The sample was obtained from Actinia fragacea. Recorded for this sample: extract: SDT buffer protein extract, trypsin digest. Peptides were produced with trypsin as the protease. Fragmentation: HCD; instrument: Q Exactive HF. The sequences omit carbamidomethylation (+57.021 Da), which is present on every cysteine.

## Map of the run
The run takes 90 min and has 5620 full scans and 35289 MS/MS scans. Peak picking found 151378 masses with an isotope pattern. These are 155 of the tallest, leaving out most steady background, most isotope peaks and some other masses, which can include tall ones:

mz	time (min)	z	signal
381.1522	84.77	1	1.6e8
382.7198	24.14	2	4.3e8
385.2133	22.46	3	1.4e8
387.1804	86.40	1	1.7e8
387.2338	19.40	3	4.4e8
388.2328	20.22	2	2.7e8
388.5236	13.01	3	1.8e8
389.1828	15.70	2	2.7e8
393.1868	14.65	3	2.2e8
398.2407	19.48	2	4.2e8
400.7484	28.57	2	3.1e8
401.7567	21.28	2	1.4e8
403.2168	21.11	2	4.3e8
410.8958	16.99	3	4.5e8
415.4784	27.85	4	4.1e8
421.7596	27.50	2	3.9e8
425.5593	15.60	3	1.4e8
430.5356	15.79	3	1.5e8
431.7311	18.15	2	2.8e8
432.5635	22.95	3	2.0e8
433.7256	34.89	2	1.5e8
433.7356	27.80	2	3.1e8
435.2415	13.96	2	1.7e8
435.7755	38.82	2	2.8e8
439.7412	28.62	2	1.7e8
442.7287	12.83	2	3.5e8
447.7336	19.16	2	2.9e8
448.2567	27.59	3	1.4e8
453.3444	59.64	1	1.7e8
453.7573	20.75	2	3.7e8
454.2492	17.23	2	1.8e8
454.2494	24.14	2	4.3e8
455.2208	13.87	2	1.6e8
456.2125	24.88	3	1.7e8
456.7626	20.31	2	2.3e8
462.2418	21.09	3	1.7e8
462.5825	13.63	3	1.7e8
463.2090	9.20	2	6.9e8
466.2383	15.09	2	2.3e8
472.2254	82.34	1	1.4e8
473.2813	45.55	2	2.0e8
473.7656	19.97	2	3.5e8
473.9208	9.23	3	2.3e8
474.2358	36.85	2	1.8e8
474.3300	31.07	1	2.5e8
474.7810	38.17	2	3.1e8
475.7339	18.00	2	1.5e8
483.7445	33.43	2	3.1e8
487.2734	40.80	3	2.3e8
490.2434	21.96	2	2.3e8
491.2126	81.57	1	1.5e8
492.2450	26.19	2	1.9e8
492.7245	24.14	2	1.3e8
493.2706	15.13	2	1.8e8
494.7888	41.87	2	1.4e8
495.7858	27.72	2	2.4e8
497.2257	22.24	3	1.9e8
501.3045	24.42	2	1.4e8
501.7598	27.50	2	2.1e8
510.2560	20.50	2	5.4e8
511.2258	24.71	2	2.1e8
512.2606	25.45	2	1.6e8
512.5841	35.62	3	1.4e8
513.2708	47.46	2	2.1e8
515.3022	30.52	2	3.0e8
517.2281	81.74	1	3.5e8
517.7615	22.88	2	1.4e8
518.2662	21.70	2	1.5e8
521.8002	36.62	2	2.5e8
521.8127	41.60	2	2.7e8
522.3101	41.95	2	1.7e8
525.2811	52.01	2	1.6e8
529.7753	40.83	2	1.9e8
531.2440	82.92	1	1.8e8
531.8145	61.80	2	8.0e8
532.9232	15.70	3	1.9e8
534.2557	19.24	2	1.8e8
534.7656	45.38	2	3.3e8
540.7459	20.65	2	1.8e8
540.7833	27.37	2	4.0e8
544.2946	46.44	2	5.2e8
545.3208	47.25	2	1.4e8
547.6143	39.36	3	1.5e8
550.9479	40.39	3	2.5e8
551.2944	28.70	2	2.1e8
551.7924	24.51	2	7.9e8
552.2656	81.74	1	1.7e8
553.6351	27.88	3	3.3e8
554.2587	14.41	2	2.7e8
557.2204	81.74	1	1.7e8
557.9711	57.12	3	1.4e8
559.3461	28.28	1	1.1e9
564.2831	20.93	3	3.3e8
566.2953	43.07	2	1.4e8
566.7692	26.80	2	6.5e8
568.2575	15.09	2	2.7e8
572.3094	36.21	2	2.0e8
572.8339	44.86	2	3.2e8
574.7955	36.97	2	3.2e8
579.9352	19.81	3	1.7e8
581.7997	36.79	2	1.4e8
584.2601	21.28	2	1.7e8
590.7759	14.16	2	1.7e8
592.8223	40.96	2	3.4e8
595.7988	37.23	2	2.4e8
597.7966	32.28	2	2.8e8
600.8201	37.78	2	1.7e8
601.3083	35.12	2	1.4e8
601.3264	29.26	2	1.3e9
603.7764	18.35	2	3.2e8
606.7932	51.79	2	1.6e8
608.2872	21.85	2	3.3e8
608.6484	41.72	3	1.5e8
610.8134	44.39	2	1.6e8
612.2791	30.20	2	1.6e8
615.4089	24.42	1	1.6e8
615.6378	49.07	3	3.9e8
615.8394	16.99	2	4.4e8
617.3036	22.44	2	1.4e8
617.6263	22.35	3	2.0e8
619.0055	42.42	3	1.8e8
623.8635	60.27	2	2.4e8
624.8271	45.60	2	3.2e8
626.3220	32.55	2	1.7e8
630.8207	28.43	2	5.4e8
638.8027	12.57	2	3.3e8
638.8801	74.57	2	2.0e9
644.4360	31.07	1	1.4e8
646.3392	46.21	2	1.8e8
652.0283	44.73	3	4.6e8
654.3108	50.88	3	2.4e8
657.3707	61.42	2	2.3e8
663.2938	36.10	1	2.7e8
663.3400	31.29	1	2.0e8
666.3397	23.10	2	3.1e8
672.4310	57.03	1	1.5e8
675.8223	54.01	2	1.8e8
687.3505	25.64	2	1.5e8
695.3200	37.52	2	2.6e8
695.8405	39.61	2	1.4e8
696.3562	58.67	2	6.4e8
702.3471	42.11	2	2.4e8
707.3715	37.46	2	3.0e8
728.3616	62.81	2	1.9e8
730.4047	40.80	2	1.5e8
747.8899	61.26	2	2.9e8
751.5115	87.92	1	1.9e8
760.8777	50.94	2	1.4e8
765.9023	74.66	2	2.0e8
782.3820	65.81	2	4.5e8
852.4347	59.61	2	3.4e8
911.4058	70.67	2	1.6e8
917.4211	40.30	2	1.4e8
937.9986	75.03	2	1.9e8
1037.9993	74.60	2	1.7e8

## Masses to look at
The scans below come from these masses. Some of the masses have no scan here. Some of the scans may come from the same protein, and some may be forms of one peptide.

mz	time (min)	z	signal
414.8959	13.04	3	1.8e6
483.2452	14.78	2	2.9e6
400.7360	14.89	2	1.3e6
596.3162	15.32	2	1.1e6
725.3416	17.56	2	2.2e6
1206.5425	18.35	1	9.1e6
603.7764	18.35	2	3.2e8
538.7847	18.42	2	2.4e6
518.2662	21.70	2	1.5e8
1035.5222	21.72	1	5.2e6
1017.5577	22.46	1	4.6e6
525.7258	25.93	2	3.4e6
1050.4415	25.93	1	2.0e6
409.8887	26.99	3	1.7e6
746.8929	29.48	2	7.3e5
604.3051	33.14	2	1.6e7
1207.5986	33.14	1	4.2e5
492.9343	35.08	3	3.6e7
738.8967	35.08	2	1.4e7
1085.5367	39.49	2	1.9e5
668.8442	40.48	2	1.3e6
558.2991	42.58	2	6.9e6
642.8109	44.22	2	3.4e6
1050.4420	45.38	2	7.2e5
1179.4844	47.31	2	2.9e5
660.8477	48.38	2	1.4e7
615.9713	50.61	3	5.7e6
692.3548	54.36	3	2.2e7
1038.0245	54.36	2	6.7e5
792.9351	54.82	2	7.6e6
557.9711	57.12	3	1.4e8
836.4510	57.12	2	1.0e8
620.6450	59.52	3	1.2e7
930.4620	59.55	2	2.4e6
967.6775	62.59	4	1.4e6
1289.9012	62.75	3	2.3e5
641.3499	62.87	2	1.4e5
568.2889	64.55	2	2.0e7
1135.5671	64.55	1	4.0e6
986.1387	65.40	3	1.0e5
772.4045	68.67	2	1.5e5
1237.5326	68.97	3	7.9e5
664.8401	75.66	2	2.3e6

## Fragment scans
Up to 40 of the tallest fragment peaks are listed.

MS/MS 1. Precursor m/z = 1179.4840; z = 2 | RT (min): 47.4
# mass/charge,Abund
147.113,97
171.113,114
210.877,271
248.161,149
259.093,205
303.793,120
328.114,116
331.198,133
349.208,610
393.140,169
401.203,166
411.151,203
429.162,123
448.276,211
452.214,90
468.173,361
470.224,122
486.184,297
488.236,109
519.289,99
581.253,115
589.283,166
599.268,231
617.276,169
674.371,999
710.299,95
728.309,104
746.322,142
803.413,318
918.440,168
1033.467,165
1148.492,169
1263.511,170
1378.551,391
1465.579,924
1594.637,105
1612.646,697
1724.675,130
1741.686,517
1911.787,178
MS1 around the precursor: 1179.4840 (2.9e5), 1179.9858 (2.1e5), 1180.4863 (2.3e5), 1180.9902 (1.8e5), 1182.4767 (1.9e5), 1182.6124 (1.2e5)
Suggested sequence: EESTGLEFSDDDDDEPEVTTK
How sure: 0.99
Could also be: -
Peak labels:
mz,ion
674.371,y6
1465.579,y13
1612.646,y14
349.208,y3
1741.686,y15
1378.551,y12
803.413,y7
486.184,b5-H2O
599.268,b6-H2O
448.276,y4
259.093,b2
1911.787,y17
1263.511,y11
1148.492,y10
617.276,b6
918.440,y8
589.283,a6
401.203,int. TGLE
1033.467,y9
248.161,y2
746.322,b7
331.198,y3-H2O
1724.675,y15-NH3
429.162,b4-H2O
328.114,b3-H2O
171.113,int. GL
1594.637,y14-H2O
728.309,b7-H2O
147.113,y1

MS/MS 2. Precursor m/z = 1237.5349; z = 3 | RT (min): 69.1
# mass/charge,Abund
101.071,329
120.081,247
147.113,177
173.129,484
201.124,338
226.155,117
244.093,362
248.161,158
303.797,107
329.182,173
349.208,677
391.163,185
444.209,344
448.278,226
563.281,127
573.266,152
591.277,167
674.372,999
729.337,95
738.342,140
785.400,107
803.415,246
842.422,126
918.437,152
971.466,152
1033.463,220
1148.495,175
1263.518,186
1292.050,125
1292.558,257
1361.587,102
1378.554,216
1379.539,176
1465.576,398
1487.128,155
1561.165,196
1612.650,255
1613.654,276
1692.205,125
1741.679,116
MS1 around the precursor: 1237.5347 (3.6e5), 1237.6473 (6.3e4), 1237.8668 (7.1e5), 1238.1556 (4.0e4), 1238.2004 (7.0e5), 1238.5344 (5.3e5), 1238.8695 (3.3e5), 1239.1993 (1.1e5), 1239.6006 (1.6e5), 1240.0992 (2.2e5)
Relative to scan 1, this peptide measures about 1352.63 Da heavier. The peaks in common include scan 1's y8, y9, y10, y11, y12, y13, y14 and y15.
Suggested sequence: SLQDFFSSDTPKEESTGLEFSDDDDDEPEVTTK
How sure: 0.99
Could also be: -
Peak labels:
mz,ion
674.372,y6
349.208,y3
173.129,a2
1465.576,y13
244.093,int. QD
444.209,b4
201.124,b2
101.071,imm Q
1613.654,y14 iso1
1292.558,y23++ iso1
1612.650,y14
120.081,imm F
803.415,y7
448.278,y4
1033.463,y9
1378.554,y12
1263.518,y11
391.163,int. QDF
147.113,y1
1148.495,y10
329.182,b3
591.277,b5
248.161,y2
1487.128,y27++
573.266,b5-H2O
918.437,y8
738.342,b6
563.281,a5
1292.050,y23++
226.155,int. PK
1741.679,y15
785.400,y7-H2O

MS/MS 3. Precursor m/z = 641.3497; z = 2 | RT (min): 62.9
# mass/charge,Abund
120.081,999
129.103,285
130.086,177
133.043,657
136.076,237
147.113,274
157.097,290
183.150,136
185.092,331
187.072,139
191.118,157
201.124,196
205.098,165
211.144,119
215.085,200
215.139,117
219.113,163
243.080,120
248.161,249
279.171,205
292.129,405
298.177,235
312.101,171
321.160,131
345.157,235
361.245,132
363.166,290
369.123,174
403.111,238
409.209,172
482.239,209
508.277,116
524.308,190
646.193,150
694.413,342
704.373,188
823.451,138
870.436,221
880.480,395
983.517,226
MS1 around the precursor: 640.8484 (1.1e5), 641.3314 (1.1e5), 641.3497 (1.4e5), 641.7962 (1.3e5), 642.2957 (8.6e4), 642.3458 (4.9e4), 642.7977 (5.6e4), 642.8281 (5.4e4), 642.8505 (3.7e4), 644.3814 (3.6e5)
Suggested sequence: SPLLNTFVFDK with an M+1 precursor
How sure: 0.99
Could also be: -
Peak labels:
mz,ion
120.081,imm F
185.092,b2
363.166,int. NTF
157.097,a2
129.103,y1-H2O
147.113,y1
345.157,int. NTF-H2O
298.177,b3
983.517,y8
870.436,y7
130.086,y1-NH3
409.209,y3
508.277,y4

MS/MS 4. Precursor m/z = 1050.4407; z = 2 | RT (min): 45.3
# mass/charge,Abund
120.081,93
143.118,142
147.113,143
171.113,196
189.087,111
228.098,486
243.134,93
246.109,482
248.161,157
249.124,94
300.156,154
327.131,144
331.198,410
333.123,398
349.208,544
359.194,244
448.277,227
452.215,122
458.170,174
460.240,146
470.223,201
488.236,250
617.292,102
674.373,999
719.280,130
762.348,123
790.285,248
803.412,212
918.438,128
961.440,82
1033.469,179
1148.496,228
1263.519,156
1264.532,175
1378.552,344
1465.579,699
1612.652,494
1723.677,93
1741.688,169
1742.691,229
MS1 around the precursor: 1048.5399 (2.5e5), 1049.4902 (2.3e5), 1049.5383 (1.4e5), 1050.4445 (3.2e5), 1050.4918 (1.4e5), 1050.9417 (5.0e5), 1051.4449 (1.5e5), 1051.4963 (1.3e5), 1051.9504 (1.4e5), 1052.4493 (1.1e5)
Against scan 1, this peptide measures about 258.09 Da lighter. Recurring here: scan 1's y8, y9, y10, y11, y12, y13, y14 and y15. Moved by the same mass: that scan's b6 to 359.194 (b4 here), b7 to 488.236 (b5 here).
Suggested sequence: STGLEFSDDDDDEPEVTTK
How sure: 0.99
Could also be: -
Peak labels:
mz,ion
674.373,y6
1465.579,y13
349.208,y3
1612.652,y14
228.098,b3-H2O
246.109,b3
331.198,y3-H2O
1378.552,y12
488.236,b5
359.194,b4
1742.691,y15 iso1
1148.496,y10
448.277,y4
803.412,y7
470.223,b5-H2O
171.113,int. GL
1033.469,y9
1264.532,y11 iso1
1741.688,y15
248.161,y2
1263.519,y11
300.156,int. GLE
460.240,a5
147.113,y1
143.118,int. GL-CO
918.438,y8
189.087,b2
617.292,b6-H2O
1723.677,y15-H2O
120.081,imm F
243.134,int. LE

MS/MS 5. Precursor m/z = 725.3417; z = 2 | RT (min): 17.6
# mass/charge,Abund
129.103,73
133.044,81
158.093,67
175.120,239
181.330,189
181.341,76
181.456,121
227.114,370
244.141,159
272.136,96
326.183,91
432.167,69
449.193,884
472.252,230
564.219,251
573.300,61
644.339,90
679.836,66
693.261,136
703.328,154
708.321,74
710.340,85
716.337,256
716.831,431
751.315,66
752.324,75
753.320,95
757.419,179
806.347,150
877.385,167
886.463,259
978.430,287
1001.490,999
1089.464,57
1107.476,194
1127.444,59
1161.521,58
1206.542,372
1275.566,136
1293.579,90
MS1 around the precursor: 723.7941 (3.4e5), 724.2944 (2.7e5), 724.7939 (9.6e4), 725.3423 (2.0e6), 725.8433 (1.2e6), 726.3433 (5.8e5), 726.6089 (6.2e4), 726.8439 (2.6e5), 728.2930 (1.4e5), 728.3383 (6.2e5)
Suggested sequence: SRVETALEDCNR
How sure: 0.99
Could also be: -
Peak labels:
mz,ion
1001.490,b9
449.193,y3
716.831,p-NH3++
1206.542,y10
227.114,b2-NH3
978.430,y8
886.463,b8
716.337,p-H2O++
564.219,y4
175.120,y1
472.252,b4
1107.476,y9
757.419,b7
877.385,y7
244.141,b2
806.347,y6
1275.566,b11
693.261,y5
272.136,y2-NH3
326.183,b3-NH3
644.339,b6
133.044,imm C(cam)
432.167,y3-NH3
158.093,y1-NH3
573.300,b5
1161.521,b10
1089.464,y9-H2O

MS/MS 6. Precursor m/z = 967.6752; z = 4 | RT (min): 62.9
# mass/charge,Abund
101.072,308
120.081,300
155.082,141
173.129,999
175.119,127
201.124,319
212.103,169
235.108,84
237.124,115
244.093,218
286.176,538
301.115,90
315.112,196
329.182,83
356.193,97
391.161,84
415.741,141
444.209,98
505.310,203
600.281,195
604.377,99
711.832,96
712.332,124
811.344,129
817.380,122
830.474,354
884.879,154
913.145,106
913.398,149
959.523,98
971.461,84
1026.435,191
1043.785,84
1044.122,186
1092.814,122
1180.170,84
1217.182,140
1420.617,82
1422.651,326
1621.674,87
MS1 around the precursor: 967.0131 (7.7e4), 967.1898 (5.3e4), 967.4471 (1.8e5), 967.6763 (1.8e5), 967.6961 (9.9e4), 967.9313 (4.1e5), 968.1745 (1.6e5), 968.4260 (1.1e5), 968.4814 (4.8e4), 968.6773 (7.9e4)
Suggested sequence: SLQDFFSSDTPKEESTGLEFSDDDDDEPEVTTKR with an M+1 precursor
How sure: 0.90
Could also be: -
Peak labels:
mz,ion
173.129,a2
830.474,y7
201.124,b2
101.072,imm Q
120.081,imm F
244.093,int. QD
505.310,y4
1044.122,y28+++ iso1
884.879,y15++
415.741,y7++
811.344,y14++
175.119,y1
1092.814,y29+++
604.377,y5
444.209,b4
959.523,y8
1621.674,y14
391.161,int. QDF
1180.170,y31+++
235.108,int. FS
1043.785,y28+++
329.182,b3

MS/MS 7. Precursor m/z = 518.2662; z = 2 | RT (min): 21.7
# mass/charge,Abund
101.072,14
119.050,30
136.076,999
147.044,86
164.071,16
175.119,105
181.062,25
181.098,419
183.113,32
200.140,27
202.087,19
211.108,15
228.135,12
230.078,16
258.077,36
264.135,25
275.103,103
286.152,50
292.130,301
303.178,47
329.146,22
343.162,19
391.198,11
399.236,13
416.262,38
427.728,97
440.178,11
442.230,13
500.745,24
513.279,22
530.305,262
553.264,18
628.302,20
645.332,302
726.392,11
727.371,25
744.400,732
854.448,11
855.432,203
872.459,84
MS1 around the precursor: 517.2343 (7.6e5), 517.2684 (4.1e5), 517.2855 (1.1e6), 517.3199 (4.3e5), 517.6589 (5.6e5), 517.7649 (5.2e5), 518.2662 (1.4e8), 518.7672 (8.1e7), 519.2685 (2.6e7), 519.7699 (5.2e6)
Suggested sequence: YQVDNLQR
How sure: 0.99
Could also be: -
Peak labels:
mz,ion
136.076,imm Y
744.400,y6
645.332,y5
292.130,b2
530.305,y4
855.432,y7-NH3
175.119,y1
275.103,b2-NH3
427.728,y7-H2O++
872.459,y7
286.152,y2-NH3
303.178,y2
416.262,y3
200.140,int. QV-CO
264.135,a2
727.371,y6-NH3
513.279,y4-NH3
329.146,int. VDN
628.302,y5-NH3
343.162,int. QVD
230.078,int. DN
101.072,imm Q
399.236,y3-NH3
442.230,int. VDNL
228.135,int. QV
854.448,y7-H2O
391.198,b3
726.392,y6-H2O

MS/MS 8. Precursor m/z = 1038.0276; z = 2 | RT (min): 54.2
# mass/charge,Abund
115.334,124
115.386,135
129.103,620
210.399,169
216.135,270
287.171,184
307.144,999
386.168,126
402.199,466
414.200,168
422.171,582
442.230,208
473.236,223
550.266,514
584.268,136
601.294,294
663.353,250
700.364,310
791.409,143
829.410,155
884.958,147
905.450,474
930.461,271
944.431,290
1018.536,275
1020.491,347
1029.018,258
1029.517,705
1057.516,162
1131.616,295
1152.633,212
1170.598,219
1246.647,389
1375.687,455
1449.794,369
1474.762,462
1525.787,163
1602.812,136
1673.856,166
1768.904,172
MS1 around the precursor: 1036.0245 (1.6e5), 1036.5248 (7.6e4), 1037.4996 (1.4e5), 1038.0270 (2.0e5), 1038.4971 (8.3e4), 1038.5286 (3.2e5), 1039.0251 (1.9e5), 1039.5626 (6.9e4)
Suggested sequence: SKADAQVEDLLNQLKDCK
How sure: 0.99
Could also be: -
Peak labels:
mz,ion
307.144,y2
1029.517,p-NH3++
129.103,y1-H2O
422.171,y3
550.266,y4
905.450,y7
402.199,b4
1474.762,y12
1375.687,y11
1246.647,y10
700.364,b7
1131.616,y9
601.294,b6
944.431,b9
1018.536,y8
930.461,y16++
216.135,b2
1029.018,p-H2O++
663.353,y5
473.236,b5
1170.598,b11
287.171,b3
1768.904,b16
414.200,int. DAQV
1673.856,y14
1525.787,b14
1057.516,b10
829.410,b8
884.958,b16++
791.409,y6
584.268,b6-NH3
1602.812,y13
386.168,int. ADAQ

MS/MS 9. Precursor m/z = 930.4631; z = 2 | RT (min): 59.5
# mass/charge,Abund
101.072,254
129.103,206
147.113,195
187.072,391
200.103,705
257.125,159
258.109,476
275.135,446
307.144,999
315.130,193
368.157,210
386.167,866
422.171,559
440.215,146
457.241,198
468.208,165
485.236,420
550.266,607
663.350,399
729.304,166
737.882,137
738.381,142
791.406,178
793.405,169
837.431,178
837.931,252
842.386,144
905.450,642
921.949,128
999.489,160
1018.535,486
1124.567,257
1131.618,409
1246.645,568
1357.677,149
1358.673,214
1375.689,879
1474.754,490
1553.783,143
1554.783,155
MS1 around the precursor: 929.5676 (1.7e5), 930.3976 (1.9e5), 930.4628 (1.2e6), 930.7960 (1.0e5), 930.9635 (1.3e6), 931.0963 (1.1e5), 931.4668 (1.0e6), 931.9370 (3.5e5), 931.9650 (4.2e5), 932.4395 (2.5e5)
Against scan 8, this peptide measures about 215.13 Da lighter. Recurring here: scan 8's y5, y6, y7, y8, y9, y10, y11 and y12. Moved by the same mass: scan 8's b4 to 187.072 (b2 here), b5 to 258.109 (b3 here), b6 to 386.167 (b4 here), b7 to 485.236 (b5 here), b9 to 729.304 (b7 here).
Suggested sequence: ADAQVEDLLNQLKDCK
How sure: 0.99
Could also be: -
Peak labels:
mz,ion
307.144,y2
1375.689,y11
386.167,b4
200.103,int. AQ
905.450,y7
550.266,y4
1246.645,y10
422.171,y3
1474.754,y12
1018.535,y8
258.109,b3
485.236,b5
1131.618,y9
663.350,y5
187.072,b2
101.072,imm Q
837.931,y14++ iso1
1358.673,y11-NH3
368.157,b4-H2O
129.103,y1-H2O
457.241,a5
147.113,y1
315.130,int. DAQ
837.431,y14++
791.406,y6
793.405,y13-NH3++
729.304,b7
468.208,b5-NH3
1554.783,b14 iso1
1357.677,y11-H2O
842.386,b8
1553.783,b14
738.381,y12++ iso1
737.882,y12++
921.949,p-NH3++

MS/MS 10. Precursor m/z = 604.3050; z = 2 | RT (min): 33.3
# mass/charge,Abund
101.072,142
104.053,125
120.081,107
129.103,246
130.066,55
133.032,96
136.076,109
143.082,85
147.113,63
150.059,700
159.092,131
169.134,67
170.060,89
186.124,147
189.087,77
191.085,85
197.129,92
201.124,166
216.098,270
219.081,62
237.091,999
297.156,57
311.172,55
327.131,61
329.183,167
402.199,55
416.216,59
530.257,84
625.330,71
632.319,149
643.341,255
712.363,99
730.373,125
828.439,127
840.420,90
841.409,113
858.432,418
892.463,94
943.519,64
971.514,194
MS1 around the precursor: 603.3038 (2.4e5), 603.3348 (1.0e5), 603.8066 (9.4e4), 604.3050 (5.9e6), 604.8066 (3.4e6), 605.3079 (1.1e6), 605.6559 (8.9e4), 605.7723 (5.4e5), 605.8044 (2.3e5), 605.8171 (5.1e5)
Suggested sequence: GKESQLSQISM
How sure: 0.99
Could also be: -
Peak labels:
mz,ion
237.091,y2
150.059,y1
858.432,b8
216.098,int. SQ
643.341,b6
971.514,b9
329.183,int. SQL
201.124,int. LS
186.124,b2
101.072,imm Q
730.373,b7
104.053,imm M
841.409,b8-NH3
712.363,b7-H2O
840.420,b8-H2O
530.257,b5
625.330,b6-H2O
943.519,a9
219.081,y2-H2O
416.216,int. SQLS
297.156,b3-H2O
402.199,b4
311.172,int. SQL-H2O

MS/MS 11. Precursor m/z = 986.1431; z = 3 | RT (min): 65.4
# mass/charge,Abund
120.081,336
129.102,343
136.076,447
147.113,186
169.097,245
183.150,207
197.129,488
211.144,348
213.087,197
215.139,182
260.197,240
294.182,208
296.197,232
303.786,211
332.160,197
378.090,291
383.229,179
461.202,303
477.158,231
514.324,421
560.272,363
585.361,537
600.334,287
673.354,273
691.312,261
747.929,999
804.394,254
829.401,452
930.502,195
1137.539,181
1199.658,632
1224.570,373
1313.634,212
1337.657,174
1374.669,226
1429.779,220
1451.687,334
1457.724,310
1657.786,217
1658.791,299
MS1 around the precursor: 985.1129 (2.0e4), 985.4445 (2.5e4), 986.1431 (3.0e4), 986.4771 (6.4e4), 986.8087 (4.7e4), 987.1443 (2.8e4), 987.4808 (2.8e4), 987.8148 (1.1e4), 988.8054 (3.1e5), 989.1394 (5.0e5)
Suggested sequence: IPAYEVMYFANPDACGNLCGKPVEIK
How sure: 0.90
Could also be: -
Peak labels:
mz,ion
585.361,y5
829.401,y15++
136.076,imm Y
560.272,int. PAYEV
211.144,b2
129.102,y1-H2O
120.081,imm F
461.202,int. PAYE
1658.791,y15 iso1
673.354,b6
691.312,int. PAYEVM
804.394,b7
260.197,y2
1374.669,y12
1657.786,y15
183.150,a2
332.160,int. PAY
930.502,y8
147.113,y1

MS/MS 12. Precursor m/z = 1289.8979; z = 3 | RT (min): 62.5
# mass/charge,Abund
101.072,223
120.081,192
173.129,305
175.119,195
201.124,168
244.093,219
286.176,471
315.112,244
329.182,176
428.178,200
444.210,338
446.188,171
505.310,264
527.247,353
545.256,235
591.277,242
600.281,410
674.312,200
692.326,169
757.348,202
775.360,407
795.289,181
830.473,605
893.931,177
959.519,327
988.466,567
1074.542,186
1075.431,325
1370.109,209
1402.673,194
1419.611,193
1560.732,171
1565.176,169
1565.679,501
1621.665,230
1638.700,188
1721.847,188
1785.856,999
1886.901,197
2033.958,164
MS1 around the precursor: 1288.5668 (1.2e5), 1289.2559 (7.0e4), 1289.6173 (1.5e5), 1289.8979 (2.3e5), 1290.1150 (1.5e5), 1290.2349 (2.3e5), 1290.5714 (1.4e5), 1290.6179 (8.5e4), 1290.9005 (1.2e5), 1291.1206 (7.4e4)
Suggested sequence: SLQDFFSSDTPKEESTGLEFSDDDDDEPEVTTKR with an M+1 precursor
How sure: 0.90
Could also be: -
Peak labels:
mz,ion
830.473,y7
1565.679,y28++ iso1
444.210,b4
959.519,y8
173.129,a2
505.310,y4
591.277,b5
1621.665,y14
101.072,imm Q
1370.109,y24++
175.119,y1
1419.611,y12
120.081,imm F
1638.700,y29++
1074.542,y9
329.182,b3
1565.176,y28++
201.124,b2

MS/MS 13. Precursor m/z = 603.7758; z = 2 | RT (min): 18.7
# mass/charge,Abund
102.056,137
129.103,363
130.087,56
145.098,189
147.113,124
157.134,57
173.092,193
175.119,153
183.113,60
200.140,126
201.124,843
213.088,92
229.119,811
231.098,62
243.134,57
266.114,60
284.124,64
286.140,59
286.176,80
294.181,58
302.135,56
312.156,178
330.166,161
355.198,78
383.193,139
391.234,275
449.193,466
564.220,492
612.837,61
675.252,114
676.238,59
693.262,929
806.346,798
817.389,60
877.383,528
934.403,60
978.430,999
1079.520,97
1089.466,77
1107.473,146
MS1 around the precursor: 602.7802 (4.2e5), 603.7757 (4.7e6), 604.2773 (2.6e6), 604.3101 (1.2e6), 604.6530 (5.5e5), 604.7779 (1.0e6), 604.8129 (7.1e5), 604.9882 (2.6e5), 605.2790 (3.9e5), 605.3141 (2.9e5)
Relative to scan 5, the neutral mass is about 243.13 Da lighter. Shared peaks include that scan's y1, y3, y4, y5, y6, y7, y8 and y9. Shifted by that mass: that scan's b4 to 229.119 (b2 here), b5 to 330.166 (b3 here).
Suggested sequence: VETALEDCNR
How sure: 0.99
Could also be: -
Peak labels:
mz,ion
978.430,y8
693.262,y5
201.124,a2
229.119,b2
806.346,y6
877.383,y7
564.220,y4
449.193,y3
173.092,int. TA
145.098,int. TA-CO
312.156,b3-H2O
330.166,b3
175.119,y1
1107.473,y9
383.193,b4-H2O
102.056,imm E
675.252,y5-H2O
213.088,int. ET-H2O
286.176,int. TAL
1089.466,y9-H2O
284.124,int. ETA-H2O
231.098,int. ET
676.238,y5-NH3
243.134,int. LE
302.135,int. ETA

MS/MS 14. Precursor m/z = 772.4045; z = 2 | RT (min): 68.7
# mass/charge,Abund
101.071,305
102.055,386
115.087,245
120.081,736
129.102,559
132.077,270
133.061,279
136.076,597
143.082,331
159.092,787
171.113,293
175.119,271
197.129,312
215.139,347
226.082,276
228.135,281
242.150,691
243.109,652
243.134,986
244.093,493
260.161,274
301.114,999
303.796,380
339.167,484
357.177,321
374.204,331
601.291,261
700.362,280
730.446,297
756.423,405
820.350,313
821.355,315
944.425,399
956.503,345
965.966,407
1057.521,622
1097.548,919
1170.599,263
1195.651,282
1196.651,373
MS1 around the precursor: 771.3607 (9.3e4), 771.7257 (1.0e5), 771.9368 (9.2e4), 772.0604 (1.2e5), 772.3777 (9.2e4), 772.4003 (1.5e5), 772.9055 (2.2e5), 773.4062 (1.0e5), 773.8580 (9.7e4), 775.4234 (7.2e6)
Relative to scan 8, this peptide measures about 531.25 Da lighter. Recurring here: that scan's b6, b7, b9, b10 and b11. Shifted by that mass: scan 8's y6 to 260.161 (y2 here), y7 to 374.204 (y3 here).
Suggested sequence: SKADAQVEDLLNQL
How sure: 0.90
Could also be: -
Peak labels:
mz,ion
243.134,y2-NH3
242.150,y2-H2O
1057.521,b10
944.425,b9
102.055,imm E
374.204,y3
357.177,y3-NH3
101.071,imm Q
700.362,b7
260.161,y2
1170.599,b11
601.291,b6

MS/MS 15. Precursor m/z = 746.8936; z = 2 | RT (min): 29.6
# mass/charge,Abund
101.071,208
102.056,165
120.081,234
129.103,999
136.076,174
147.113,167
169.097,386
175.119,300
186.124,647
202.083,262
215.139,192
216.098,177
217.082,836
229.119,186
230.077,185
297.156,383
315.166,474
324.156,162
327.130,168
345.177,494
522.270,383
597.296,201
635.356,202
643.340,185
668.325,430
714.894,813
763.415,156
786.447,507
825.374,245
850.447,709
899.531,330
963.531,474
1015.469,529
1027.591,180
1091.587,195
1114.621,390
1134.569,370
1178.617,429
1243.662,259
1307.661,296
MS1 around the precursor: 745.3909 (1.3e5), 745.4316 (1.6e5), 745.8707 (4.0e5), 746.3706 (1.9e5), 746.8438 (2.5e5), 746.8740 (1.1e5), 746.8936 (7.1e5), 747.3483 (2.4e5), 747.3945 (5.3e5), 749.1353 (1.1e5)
Compared with scan 10, the neutral mass is about 285.18 Da heavier. Shared peaks include scan 10's b2 and b6. Shifted by that mass: that scan's y2 to 522.270 (y4 here).
Suggested sequence: GKESQLSQISM[Oxidation]LR
How sure: 0.99
Could also be: -
Peak labels:
mz,ion
714.894,p-CH4SO++
850.447,y7
186.124,b2
786.447,y7-CH4SO
345.177,int. KES
963.531,y8
315.166,b3
1178.617,y10
1114.621,y10-CH4SO
169.097,b2-NH3
297.156,b3-H2O
522.270,y4
899.531,y8-CH4SO
175.119,y1
1307.661,y11
1243.662,y11-CH4SO
101.071,imm Q
635.356,y5
1091.587,y9
643.340,b6
1027.591,y9-CH4SO
102.056,imm E
763.415,y6

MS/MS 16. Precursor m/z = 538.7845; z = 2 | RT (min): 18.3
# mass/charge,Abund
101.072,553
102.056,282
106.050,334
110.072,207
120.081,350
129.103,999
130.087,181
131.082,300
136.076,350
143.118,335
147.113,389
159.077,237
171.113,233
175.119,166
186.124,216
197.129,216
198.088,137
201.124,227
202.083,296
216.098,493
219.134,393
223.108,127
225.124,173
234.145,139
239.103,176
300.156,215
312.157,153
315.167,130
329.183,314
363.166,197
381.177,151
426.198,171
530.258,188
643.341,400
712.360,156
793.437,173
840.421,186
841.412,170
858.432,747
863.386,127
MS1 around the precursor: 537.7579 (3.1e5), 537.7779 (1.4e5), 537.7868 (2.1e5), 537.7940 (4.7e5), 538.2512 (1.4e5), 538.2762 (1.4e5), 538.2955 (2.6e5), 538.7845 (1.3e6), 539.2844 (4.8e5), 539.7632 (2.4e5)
Compared with scan 10, the neutral mass is about 131.04 Da lighter. Shared peaks include that scan's b2, b5, b6 and b8. Shifted by that mass: that scan's y2 to 106.050 (y1 here).
Suggested sequence: GKESQLSQIS
How sure: 0.99
Could also be: -
Peak labels:
mz,ion
858.432,b8
101.072,imm Q
643.341,b6
219.134,y2
106.050,y1
329.183,y3-H2O
102.056,imm E
201.124,y2-H2O
186.124,b2
530.258,b5
840.421,b8-H2O
841.412,b8-NH3
712.360,b7-H2O
315.167,b3

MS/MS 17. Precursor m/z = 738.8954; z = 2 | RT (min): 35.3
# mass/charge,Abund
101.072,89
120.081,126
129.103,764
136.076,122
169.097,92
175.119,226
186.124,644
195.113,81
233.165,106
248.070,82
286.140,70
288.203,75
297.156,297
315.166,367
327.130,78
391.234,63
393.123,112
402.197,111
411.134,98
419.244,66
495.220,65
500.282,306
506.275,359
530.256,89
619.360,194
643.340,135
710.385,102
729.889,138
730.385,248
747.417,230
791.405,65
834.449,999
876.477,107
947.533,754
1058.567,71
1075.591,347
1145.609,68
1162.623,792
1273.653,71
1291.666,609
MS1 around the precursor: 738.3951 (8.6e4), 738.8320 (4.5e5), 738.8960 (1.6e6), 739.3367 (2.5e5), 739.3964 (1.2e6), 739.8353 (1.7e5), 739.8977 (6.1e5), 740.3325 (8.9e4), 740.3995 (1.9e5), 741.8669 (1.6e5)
Compared with scan 15, the neutral mass is about 16.00 Da lighter. The peaks in common include scan 15's b2, b3, b6 and y1. Moved by the same mass: scan 15's y4 to 506.275, y5 to 619.360, y6 to 747.417, y7 to 834.449, y8 to 947.533.
Suggested sequence: GKESQLSQISMLR
How sure: 0.99
Could also be: -
Peak labels:
mz,ion
834.449,y7
1162.623,y10
947.533,y8
186.124,b2
1291.666,y11
315.166,b3
506.275,y4
1075.591,y9
297.156,b3-H2O
747.417,y6
175.119,y1
619.360,y5
729.889,p-H2O++
643.340,b6
402.197,b4
710.385,y12++
169.097,b2-NH3
530.256,b5
101.072,imm Q
288.203,y2
1273.653,y11-H2O
419.244,y3

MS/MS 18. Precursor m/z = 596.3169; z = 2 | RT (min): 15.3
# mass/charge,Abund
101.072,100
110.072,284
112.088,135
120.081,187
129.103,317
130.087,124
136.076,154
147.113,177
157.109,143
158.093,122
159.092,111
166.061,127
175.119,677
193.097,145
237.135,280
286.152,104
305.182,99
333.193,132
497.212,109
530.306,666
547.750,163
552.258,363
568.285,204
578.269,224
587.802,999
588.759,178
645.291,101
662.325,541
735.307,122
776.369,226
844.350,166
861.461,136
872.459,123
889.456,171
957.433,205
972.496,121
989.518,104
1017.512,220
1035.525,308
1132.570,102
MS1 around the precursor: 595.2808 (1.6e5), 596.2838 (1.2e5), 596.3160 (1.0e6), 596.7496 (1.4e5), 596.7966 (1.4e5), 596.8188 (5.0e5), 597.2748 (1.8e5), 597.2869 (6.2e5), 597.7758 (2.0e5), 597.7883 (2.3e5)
Against scan 7, the neutral mass is about 156.10 Da heavier. Recurring here: that scan's y1, y4 and y7.
Suggested sequence: RYQVDNLQR
How sure: 0.99
Could also be: -
Peak labels:
mz,ion
587.802,p-NH3++
175.119,y1
530.306,y4
662.325,b5
1035.525,y8
776.369,b6
1017.512,b8
889.456,b7
136.076,imm Y
157.109,y1-H2O
861.461,a7
112.088,imm R-NH3
872.459,y7
158.093,y1-NH3
286.152,y2-NH3
989.518,a8
101.072,imm Q

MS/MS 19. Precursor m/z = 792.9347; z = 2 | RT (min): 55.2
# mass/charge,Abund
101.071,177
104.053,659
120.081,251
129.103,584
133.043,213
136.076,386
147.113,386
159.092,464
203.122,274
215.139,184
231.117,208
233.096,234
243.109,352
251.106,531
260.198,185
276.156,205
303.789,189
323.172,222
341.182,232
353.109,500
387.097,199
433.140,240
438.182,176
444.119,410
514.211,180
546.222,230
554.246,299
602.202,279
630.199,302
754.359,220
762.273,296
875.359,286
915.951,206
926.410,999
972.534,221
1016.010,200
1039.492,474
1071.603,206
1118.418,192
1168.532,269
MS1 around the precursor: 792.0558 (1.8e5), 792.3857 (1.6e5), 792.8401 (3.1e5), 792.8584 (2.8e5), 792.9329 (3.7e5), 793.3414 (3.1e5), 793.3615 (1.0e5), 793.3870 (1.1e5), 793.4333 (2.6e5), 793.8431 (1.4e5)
Suggested sequence: KADAQVEDLLNQLK
How sure: 0.80
Could also be: -
Peak labels:
mz,ion
129.103,y1-H2O
147.113,y1
972.534,y8
1071.603,y9
260.198,y2
101.071,imm Q

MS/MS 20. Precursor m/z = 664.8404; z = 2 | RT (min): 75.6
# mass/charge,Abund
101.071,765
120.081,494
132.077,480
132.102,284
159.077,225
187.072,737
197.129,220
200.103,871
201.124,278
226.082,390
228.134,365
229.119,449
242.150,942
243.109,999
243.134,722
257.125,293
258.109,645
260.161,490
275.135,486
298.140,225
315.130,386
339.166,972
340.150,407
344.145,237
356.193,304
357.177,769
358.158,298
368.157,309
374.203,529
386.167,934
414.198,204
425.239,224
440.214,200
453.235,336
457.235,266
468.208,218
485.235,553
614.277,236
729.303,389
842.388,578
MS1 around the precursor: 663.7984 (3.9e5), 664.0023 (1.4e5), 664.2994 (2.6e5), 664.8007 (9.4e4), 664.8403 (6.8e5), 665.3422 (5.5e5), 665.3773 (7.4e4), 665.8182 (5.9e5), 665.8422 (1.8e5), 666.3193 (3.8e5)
Against scan 14, the neutral mass is about 215.13 Da lighter. Recurring here: scan 14's y2 and y3. Moved by the same mass: that scan's b6 to 386.167 (b4 here), b7 to 485.235 (b5 here), b9 to 729.303 (b7 here), b10 to 842.388 (b8 here).
Suggested sequence: ADAQVEDLLNQL
How sure: 0.99
Could also be: -
Peak labels:
mz,ion
243.109,int. NQ
242.150,y2-H2O
386.167,b4
200.103,int. AQ
357.177,y3-NH3
101.071,imm Q
187.072,b2
243.134,y2-NH3
258.109,b3
842.388,b8
485.235,b5
374.203,y3
260.161,y2
229.119,int. VE
340.150,int. EDL-H2O
729.303,b7
315.130,int. DAQ
228.134,int. QV
368.157,b4-H2O
356.193,y3-H2O
358.158,int. EDL
132.102,y1
201.124,int. VE-CO
344.145,int. VED
614.277,b6
159.077,a2
468.208,b5-NH3
414.198,int. DAQV

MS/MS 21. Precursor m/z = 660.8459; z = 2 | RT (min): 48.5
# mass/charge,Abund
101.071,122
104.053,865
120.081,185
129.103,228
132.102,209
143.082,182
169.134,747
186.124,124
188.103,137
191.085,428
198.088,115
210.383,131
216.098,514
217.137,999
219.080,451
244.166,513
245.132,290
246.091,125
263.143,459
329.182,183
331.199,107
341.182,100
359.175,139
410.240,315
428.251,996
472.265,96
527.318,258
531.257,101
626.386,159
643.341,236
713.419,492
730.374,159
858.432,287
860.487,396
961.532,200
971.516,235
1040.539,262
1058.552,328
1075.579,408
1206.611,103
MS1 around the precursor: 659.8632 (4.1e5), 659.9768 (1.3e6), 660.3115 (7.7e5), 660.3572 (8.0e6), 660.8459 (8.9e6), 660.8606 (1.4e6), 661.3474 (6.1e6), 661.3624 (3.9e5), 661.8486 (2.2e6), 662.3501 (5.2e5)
Relative to scan 10, the neutral mass is about 113.08 Da heavier. The peaks in common include that scan's b2, b6, b7, b8 and b9. Moved by the same mass: scan 10's y1 to 263.143 (y2 here).
Suggested sequence: GKESQLSQISML
How sure: 0.99
Could also be: -
Peak labels:
mz,ion
104.053,imm M
263.143,y2
1058.552,b10
245.132,y2-H2O
858.432,b8
1040.539,b10-H2O
643.341,b6
971.516,b9
132.102,y1
329.182,int. SQL
730.374,b7
186.124,b2
101.071,imm Q

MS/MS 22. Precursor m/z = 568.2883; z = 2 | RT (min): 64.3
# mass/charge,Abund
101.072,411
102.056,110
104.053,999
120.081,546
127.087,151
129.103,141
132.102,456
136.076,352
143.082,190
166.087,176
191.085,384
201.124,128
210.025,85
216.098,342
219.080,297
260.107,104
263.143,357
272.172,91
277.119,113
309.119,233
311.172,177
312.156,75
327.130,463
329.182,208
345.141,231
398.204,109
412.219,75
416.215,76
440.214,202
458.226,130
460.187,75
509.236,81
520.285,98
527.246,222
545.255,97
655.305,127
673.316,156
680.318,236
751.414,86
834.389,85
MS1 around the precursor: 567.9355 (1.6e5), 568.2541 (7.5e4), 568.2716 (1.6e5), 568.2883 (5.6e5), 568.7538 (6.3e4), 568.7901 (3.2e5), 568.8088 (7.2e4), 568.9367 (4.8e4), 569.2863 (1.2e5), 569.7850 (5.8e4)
Against scan 21, the neutral mass is about 185.12 Da lighter. Shared peaks include scan 21's y1 and y2. Shifted by that mass: scan 21's b6 to 458.226 (b4 here), b7 to 545.255 (b5 here), b8 to 673.316 (b6 here).
Suggested sequence: ESQLSQISML
How sure: 0.99
Could also be: -
Peak labels:
mz,ion
104.053,imm M
327.130,b3-H2O
132.102,y1
101.072,imm Q
191.085,int. SM-CO
263.143,y2
216.098,int. SQ
219.080,int. SM
345.141,b3
527.246,b5-H2O
329.182,int. SQL
440.214,b4-H2O
311.172,int. SQL-H2O
673.316,b6
458.226,b4
201.124,int. LS
655.305,b6-H2O
102.056,a1
545.255,b5
416.215,int. SQLS

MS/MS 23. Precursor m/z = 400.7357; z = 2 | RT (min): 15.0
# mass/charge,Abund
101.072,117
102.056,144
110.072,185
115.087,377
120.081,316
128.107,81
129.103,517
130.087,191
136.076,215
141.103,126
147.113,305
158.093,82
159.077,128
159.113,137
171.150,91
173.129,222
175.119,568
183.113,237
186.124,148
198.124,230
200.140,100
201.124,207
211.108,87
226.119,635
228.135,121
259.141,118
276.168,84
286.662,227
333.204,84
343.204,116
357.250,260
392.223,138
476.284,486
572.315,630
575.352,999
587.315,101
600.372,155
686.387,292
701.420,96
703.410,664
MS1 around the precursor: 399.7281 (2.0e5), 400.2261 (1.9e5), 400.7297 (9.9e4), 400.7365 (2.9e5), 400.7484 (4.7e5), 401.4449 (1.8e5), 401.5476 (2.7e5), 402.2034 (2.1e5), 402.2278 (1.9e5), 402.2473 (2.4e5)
Suggested sequence: PQVTVTR
How sure: 0.99
Could also be: -
Peak labels:
mz,ion
575.352,y5
703.410,y6
226.119,b2
175.119,y1
476.284,y4
686.387,y6-NH3
183.113,int. VT-H2O
198.124,a2
173.129,int. VT-CO
201.124,int. VT
392.223,p-NH3++
228.135,int. QV
259.141,y2-NH3
101.072,imm Q
343.204,y6-H2O++
200.140,int. QV-CO
276.168,y2
158.093,y1-NH3

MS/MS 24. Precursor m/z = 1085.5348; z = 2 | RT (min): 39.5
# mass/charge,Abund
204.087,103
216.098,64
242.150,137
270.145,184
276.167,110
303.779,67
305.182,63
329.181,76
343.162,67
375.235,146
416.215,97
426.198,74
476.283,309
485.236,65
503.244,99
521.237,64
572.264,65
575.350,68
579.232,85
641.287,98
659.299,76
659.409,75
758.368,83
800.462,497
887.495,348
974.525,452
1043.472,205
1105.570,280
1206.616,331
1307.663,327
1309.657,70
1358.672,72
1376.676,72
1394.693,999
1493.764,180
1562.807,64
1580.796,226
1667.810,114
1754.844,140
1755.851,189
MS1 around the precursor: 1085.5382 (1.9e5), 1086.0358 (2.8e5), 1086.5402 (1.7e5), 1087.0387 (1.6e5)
Relative to scan 23, the neutral mass is about 1369.60 Da heavier. The peaks in common include scan 23's y2, y4 and y5.
Suggested sequence: SSIQSSSVSTTMSSPQVTVTR
How sure: 0.99
Could also be: -
Peak labels:
mz,ion
1394.693,y13
800.462,y7
974.525,y9
887.495,y8
1206.616,y11
1307.663,y12
476.283,y4
1105.570,y10
1580.796,y15
1755.851,y17 iso1
270.145,b3-H2O
1493.764,y14
375.235,y3
1754.844,y17
242.150,int. IQ
276.167,y2
503.244,b5
416.215,b4
758.368,b8-H2O
659.299,b7-H2O
329.181,int. SIQ
1376.676,y13-H2O
575.350,y5
485.236,b5-H2O
572.264,b6-H2O
216.098,int. QS

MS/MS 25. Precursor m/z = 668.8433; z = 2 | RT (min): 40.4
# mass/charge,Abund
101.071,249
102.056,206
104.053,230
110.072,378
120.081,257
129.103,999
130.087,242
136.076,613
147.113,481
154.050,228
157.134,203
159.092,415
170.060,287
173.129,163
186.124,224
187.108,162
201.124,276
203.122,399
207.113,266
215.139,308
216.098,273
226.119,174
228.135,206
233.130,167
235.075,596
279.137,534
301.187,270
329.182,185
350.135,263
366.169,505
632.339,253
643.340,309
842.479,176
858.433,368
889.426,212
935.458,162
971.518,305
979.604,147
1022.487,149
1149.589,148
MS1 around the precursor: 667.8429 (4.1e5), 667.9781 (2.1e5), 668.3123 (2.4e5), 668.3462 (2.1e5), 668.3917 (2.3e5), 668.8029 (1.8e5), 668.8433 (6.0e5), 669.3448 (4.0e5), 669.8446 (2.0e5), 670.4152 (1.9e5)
Compared with scan 21, the neutral mass is about 15.99 Da heavier. The peaks in common include that scan's b2, b6, b8 and b9. Moved by the same mass: scan 21's y2 to 279.137.
Suggested sequence: GKESQLSQISM[Oxidation]L
How sure: 0.80
Could also be: -
Peak labels:
mz,ion
279.137,y2
366.169,y3
858.433,b8
643.340,b6
215.139,y2-CH4SO
971.518,b9
101.071,imm Q
104.053,imm M
186.124,b2
102.056,imm E
329.182,int. SQL

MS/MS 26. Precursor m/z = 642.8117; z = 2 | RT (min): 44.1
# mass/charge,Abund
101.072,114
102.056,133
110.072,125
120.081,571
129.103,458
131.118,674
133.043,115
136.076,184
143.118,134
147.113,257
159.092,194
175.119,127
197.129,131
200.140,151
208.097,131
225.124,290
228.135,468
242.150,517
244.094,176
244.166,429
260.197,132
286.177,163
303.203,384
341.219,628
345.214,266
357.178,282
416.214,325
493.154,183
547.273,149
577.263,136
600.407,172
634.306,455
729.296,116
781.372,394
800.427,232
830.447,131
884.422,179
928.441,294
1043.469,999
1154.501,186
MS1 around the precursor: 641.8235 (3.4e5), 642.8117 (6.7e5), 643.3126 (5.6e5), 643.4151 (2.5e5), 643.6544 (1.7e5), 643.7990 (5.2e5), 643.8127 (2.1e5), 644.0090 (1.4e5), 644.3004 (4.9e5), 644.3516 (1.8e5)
Suggested sequence: LQDFFSSDTPK
How sure: 0.99
Could also be: -
Peak labels:
mz,ion
1043.469,y9
120.081,imm F
242.150,b2
129.103,y1-H2O
634.306,y6
244.166,y2
781.372,y7
928.441,y8
225.124,b2-NH3
357.178,b3
345.214,y3
147.113,y1
1154.501,y10-NH3
244.094,int. QD
547.273,y5
577.263,y10-H2O++
101.072,imm Q

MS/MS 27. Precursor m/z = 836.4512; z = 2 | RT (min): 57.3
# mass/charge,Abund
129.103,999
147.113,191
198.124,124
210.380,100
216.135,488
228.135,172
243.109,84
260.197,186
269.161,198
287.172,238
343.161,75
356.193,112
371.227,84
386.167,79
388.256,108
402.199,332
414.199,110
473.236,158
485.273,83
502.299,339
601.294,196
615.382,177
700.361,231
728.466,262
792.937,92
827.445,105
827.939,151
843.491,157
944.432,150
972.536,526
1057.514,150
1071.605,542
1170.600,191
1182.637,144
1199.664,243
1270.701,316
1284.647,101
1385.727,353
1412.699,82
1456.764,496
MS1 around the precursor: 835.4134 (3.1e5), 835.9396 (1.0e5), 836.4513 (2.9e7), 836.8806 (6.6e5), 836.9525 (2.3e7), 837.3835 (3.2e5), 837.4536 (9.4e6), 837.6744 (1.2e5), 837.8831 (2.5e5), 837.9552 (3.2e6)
Against scan 14, the neutral mass is about 128.09 Da heavier. The peaks in common include scan 14's b6, b7, b9, b10 and b11. Shifted by that mass: scan 14's y2 to 388.256 (y3 here), y3 to 502.299 (y4 here).
Suggested sequence: SKADAQVEDLLNQLK
How sure: 0.99
Could also be: -
Peak labels:
mz,ion
129.103,y1-H2O
1071.605,y9
972.536,y8
1456.764,y13
216.135,b2
1385.727,y12
502.299,y4
402.199,b4
1270.701,y11
728.466,y6
1199.664,y10
287.172,b3
700.361,b7
269.161,b3-H2O
601.294,b6
1170.600,b11
147.113,y1
260.197,y2
615.382,y5
228.135,int. QV
473.236,b5
843.491,y7
827.939,p-NH3++
1057.514,b10
944.432,b9
1182.637,y10-NH3
198.124,b2-H2O
356.193,int. LNQ
414.199,int. DAQV
388.256,y3
827.445,p-H2O++
1284.647,b12
792.937,y14++
243.109,int. NQ
371.227,y3-NH3
485.273,y4-NH3
1412.699,b13
386.167,int. ADAQ

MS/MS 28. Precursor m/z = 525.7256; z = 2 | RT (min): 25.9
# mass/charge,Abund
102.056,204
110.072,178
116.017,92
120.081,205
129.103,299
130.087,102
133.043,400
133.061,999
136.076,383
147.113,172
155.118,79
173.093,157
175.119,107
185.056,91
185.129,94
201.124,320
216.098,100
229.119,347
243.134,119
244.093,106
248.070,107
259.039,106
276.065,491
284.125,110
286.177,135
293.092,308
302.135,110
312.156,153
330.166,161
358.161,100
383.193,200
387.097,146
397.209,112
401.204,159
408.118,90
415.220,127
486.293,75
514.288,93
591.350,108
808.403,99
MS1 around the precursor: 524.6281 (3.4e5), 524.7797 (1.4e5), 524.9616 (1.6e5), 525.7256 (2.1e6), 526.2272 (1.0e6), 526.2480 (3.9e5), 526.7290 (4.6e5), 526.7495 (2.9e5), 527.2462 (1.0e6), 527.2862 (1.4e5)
Compared with scan 13, the neutral mass is about 156.10 Da lighter. Shared peaks include scan 13's b2 and b3. Moved by the same mass: scan 13's y3 to 293.092 (y2 here), y4 to 408.118 (y3 here).
Suggested sequence: VETALEDCN
How sure: 0.99
Could also be: -
Peak labels:
mz,ion
133.061,y1
276.065,y2-NH3
133.043,imm C(cam)
229.119,b2
201.124,a2
293.092,y2
102.056,imm E
383.193,b4-H2O
330.166,b3
401.204,b4
173.093,int. TA
312.156,b3-H2O
286.177,int. TAL
415.220,int. ETAL
243.134,int. LE
302.135,int. ETA
284.125,int. ETA-H2O
358.161,int. LED
185.129,int. AL
514.288,b5
408.118,y3
486.293,a5

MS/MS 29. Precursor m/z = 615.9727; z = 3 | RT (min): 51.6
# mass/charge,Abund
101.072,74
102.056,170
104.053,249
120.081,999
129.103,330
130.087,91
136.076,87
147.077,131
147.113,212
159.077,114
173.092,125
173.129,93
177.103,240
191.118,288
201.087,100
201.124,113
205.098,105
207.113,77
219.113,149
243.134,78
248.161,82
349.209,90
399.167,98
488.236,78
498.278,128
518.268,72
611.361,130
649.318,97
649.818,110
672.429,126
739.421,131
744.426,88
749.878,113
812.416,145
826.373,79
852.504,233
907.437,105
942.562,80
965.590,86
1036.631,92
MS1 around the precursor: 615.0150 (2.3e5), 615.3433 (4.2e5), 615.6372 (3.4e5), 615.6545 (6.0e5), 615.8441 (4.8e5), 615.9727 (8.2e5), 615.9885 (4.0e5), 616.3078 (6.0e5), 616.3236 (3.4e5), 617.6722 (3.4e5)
Suggested sequence: AFEWDLSGKPLNPDEK
How sure: 0.90
Could also be: EAFSLFDKDGDGTITTK with an M+1 precursor, 0.05
The evidence is split between these peptides.
Peak labels, taking the likeliest candidate:
mz,ion
120.081,imm F
129.103,y1-H2O
191.118,a2
147.113,y1
102.056,imm E
219.113,b2
812.416,y7
749.878,y13++
130.087,y1-NH3
488.236,y4

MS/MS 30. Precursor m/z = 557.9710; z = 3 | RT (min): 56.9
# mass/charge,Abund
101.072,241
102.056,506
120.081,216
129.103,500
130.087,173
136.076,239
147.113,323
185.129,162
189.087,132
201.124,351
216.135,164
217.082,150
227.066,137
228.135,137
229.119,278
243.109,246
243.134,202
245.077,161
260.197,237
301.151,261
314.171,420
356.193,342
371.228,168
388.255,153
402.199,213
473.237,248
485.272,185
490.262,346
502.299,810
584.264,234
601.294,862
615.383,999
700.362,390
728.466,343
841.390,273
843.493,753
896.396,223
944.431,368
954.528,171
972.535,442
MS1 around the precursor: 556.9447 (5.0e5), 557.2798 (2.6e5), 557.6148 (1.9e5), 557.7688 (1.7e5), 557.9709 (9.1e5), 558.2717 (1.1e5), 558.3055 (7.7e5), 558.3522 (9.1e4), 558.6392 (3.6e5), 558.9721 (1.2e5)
Same neutral mass as scan 27, at another charge and at about the same time. Recurring here: that scan's y1, y2, y3, y4, y5, y6, y7 and y8.
Suggested sequence: SKADAQVEDLLNQLK
How sure: 0.99
Could also be: -
Peak labels:
mz,ion
615.383,y5
601.294,b6
502.299,y4
843.493,y7
102.056,imm E
129.103,y1-H2O
972.535,y8
700.362,b7
944.431,b9
201.124,int. VE-CO
728.466,y6
356.193,int. LNQ
147.113,y1
229.119,int. VE
301.151,b6++
473.237,b5
243.109,int. NQ
101.072,imm Q
260.197,y2
584.264,b6-NH3
402.199,b4
485.272,y4-NH3
130.087,y1-NH3
954.528,y8-H2O
371.228,y3-NH3
216.135,b2
245.077,int. ED
388.255,y3
217.082,int. ED-CO
227.066,int. ED-H2O
228.135,int. QV

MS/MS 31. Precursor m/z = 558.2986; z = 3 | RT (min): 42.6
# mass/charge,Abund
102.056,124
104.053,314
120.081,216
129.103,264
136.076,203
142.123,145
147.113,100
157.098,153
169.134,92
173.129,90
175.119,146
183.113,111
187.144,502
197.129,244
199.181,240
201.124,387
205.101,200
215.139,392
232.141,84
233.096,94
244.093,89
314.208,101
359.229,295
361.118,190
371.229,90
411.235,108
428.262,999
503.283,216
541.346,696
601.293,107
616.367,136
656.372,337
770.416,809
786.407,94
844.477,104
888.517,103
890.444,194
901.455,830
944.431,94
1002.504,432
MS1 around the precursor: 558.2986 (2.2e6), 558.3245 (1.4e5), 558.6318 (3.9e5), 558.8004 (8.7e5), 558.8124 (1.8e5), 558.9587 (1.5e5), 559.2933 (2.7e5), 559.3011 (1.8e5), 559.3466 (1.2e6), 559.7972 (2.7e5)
Compared with scan 30, this peptide measures about 0.98 Da heavier. Shared peaks include that scan's b6, b9 and y1. Moved by the same mass: that scan's y4 to 503.283, y5 to 616.367, y7 to 844.477.
Suggested sequence: SKADAQVEDLLN[Deamidated]QLK
How sure: 0.75
Could also be: SKADAQVEDLLNQ[Deamidated]LK, 0.10
Positional isomers that this scan does not fully resolve.
Peak labels, taking the likeliest candidate:
mz,ion
129.103,y1-H2O
503.283,y4
616.367,y5
102.056,imm E
601.293,b6
844.477,y7
147.113,y1
944.431,b9
371.229,y3-NH3

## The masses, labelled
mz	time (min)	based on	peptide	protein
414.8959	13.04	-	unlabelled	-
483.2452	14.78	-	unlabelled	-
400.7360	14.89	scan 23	PQVTVTR	Major antigen-like (A0A6P8ILG1)
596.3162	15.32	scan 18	RYQVDNLQR	Major antigen-like (A0A6P8ILG1)
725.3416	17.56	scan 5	SRVETALEDCNR	Major antigen-like (A0A6P8ILG1)
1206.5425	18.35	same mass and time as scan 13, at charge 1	VETALEDCNR	Major antigen-like (A0A6P8ILG1)
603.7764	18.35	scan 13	VETALEDCNR	Major antigen-like (A0A6P8ILG1)
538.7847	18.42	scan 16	GKESQLSQIS	Major antigen-like (A0A6P8ILG1)
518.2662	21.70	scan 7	YQVDNLQR	Major antigen-like (A0A6P8ILG1)
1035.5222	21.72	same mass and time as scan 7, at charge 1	YQVDNLQR	Major antigen-like (A0A6P8ILG1)
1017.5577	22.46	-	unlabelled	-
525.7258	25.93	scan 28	VETALEDCN	Major antigen-like (A0A6P8ILG1)
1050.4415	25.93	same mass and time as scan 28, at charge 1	VETALEDCN	Major antigen-like (A0A6P8ILG1)
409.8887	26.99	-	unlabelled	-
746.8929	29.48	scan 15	GKESQLSQISM[Oxidation]LR	Major antigen-like (A0A6P8ILG1)
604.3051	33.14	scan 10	GKESQLSQISM	Major antigen-like (A0A6P8ILG1)
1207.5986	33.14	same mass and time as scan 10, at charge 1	GKESQLSQISM	Major antigen-like (A0A6P8ILG1)
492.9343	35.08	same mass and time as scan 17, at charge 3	GKESQLSQISMLR	Major antigen-like (A0A6P8ILG1)
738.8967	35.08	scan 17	GKESQLSQISMLR	Major antigen-like (A0A6P8ILG1)
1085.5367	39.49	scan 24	SSIQSSSVSTTMSSPQVTVTR	Major antigen-like (A0A6P8ILG1)
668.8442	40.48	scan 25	GKESQLSQISM[Oxidation]L (uncertain)	Major antigen-like (A0A6P8ILG1), if the peptide is right
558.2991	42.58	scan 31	SKADAQVEDLLN[Deamidated]QLK (site uncertain)	Major antigen-like (A0A6P8ILG1)
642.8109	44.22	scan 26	LQDFFSSDTPK	Major antigen-like (A0A6P8ILG1)
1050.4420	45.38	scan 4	STGLEFSDDDDDEPEVTTK	Major antigen-like (A0A6P8ILG1)
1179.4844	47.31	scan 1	EESTGLEFSDDDDDEPEVTTK	Major antigen-like (A0A6P8ILG1)
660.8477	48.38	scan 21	GKESQLSQISML	Major antigen-like (A0A6P8ILG1)
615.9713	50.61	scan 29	AFEWDLSGKPLNPDEK	Myoferlin-like isoform X1 (A0A6P8HCV5)
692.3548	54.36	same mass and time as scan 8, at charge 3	SKADAQVEDLLNQLKDCK	Major antigen-like (A0A6P8ILG1)
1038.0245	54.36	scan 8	SKADAQVEDLLNQLKDCK	Major antigen-like (A0A6P8ILG1)
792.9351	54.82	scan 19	KADAQVEDLLNQLK (uncertain)	Major antigen-like (A0A6P8ILG1), if the peptide is right
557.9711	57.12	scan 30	SKADAQVEDLLNQLK	Major antigen-like (A0A6P8ILG1)
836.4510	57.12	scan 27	SKADAQVEDLLNQLK	Major antigen-like (A0A6P8ILG1)
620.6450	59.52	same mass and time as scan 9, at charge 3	ADAQVEDLLNQLKDCK	Major antigen-like (A0A6P8ILG1)
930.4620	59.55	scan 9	ADAQVEDLLNQLKDCK	Major antigen-like (A0A6P8ILG1)
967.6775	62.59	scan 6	SLQDFFSSDTPKEESTGLEFSDDDDDEPEVTTKR with an M+1 precursor	Major antigen-like (A0A6P8ILG1)
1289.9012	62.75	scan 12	SLQDFFSSDTPKEESTGLEFSDDDDDEPEVTTKR with an M+1 precursor	Major antigen-like (A0A6P8ILG1)
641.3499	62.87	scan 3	SPLLNTFVFDK with an M+1 precursor	Striatin-like (A0A6P8I0P0)
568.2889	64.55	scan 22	ESQLSQISML	Major antigen-like (A0A6P8ILG1)
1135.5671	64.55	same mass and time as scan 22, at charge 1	ESQLSQISML	Major antigen-like (A0A6P8ILG1)
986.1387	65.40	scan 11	IPAYEVMYFANPDACGNLCGKPVEIK	Myoferlin-like isoform X1 (A0A6P8HCV5)
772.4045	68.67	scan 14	SKADAQVEDLLNQL	Major antigen-like (A0A6P8ILG1)
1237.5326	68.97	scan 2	SLQDFFSSDTPKEESTGLEFSDDDDDEPEVTTK	Major antigen-like (A0A6P8ILG1)
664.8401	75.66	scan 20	ADAQVEDLLNQL	Major antigen-like (A0A6P8ILG1)

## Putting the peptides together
- Scans 1, 2, 4, 5, 6, 7, 8, 9, 10, 12, 13, 14, 15, 16, 17, 18, 20, 21, 22, 23, 24, 26, 27, 28, 30 and 31: 22 peptides of Major antigen-like (LOC116302485, A0A6P8ILG1, Actinia tenebrosa). These scans cover residues 2668-2710, 2717-2725, 2730-2750 and 2791-2824 of its 2835 residues. Scans 19 and 25 may belong here too.
- Scans 11 and 29: 2 peptides of Myoferlin-like isoform X1 (LOC116291256, A0A6P8HCV5, Actinia tenebrosa). These scans cover residues 50-65 and 811-836 of its 2198 residues.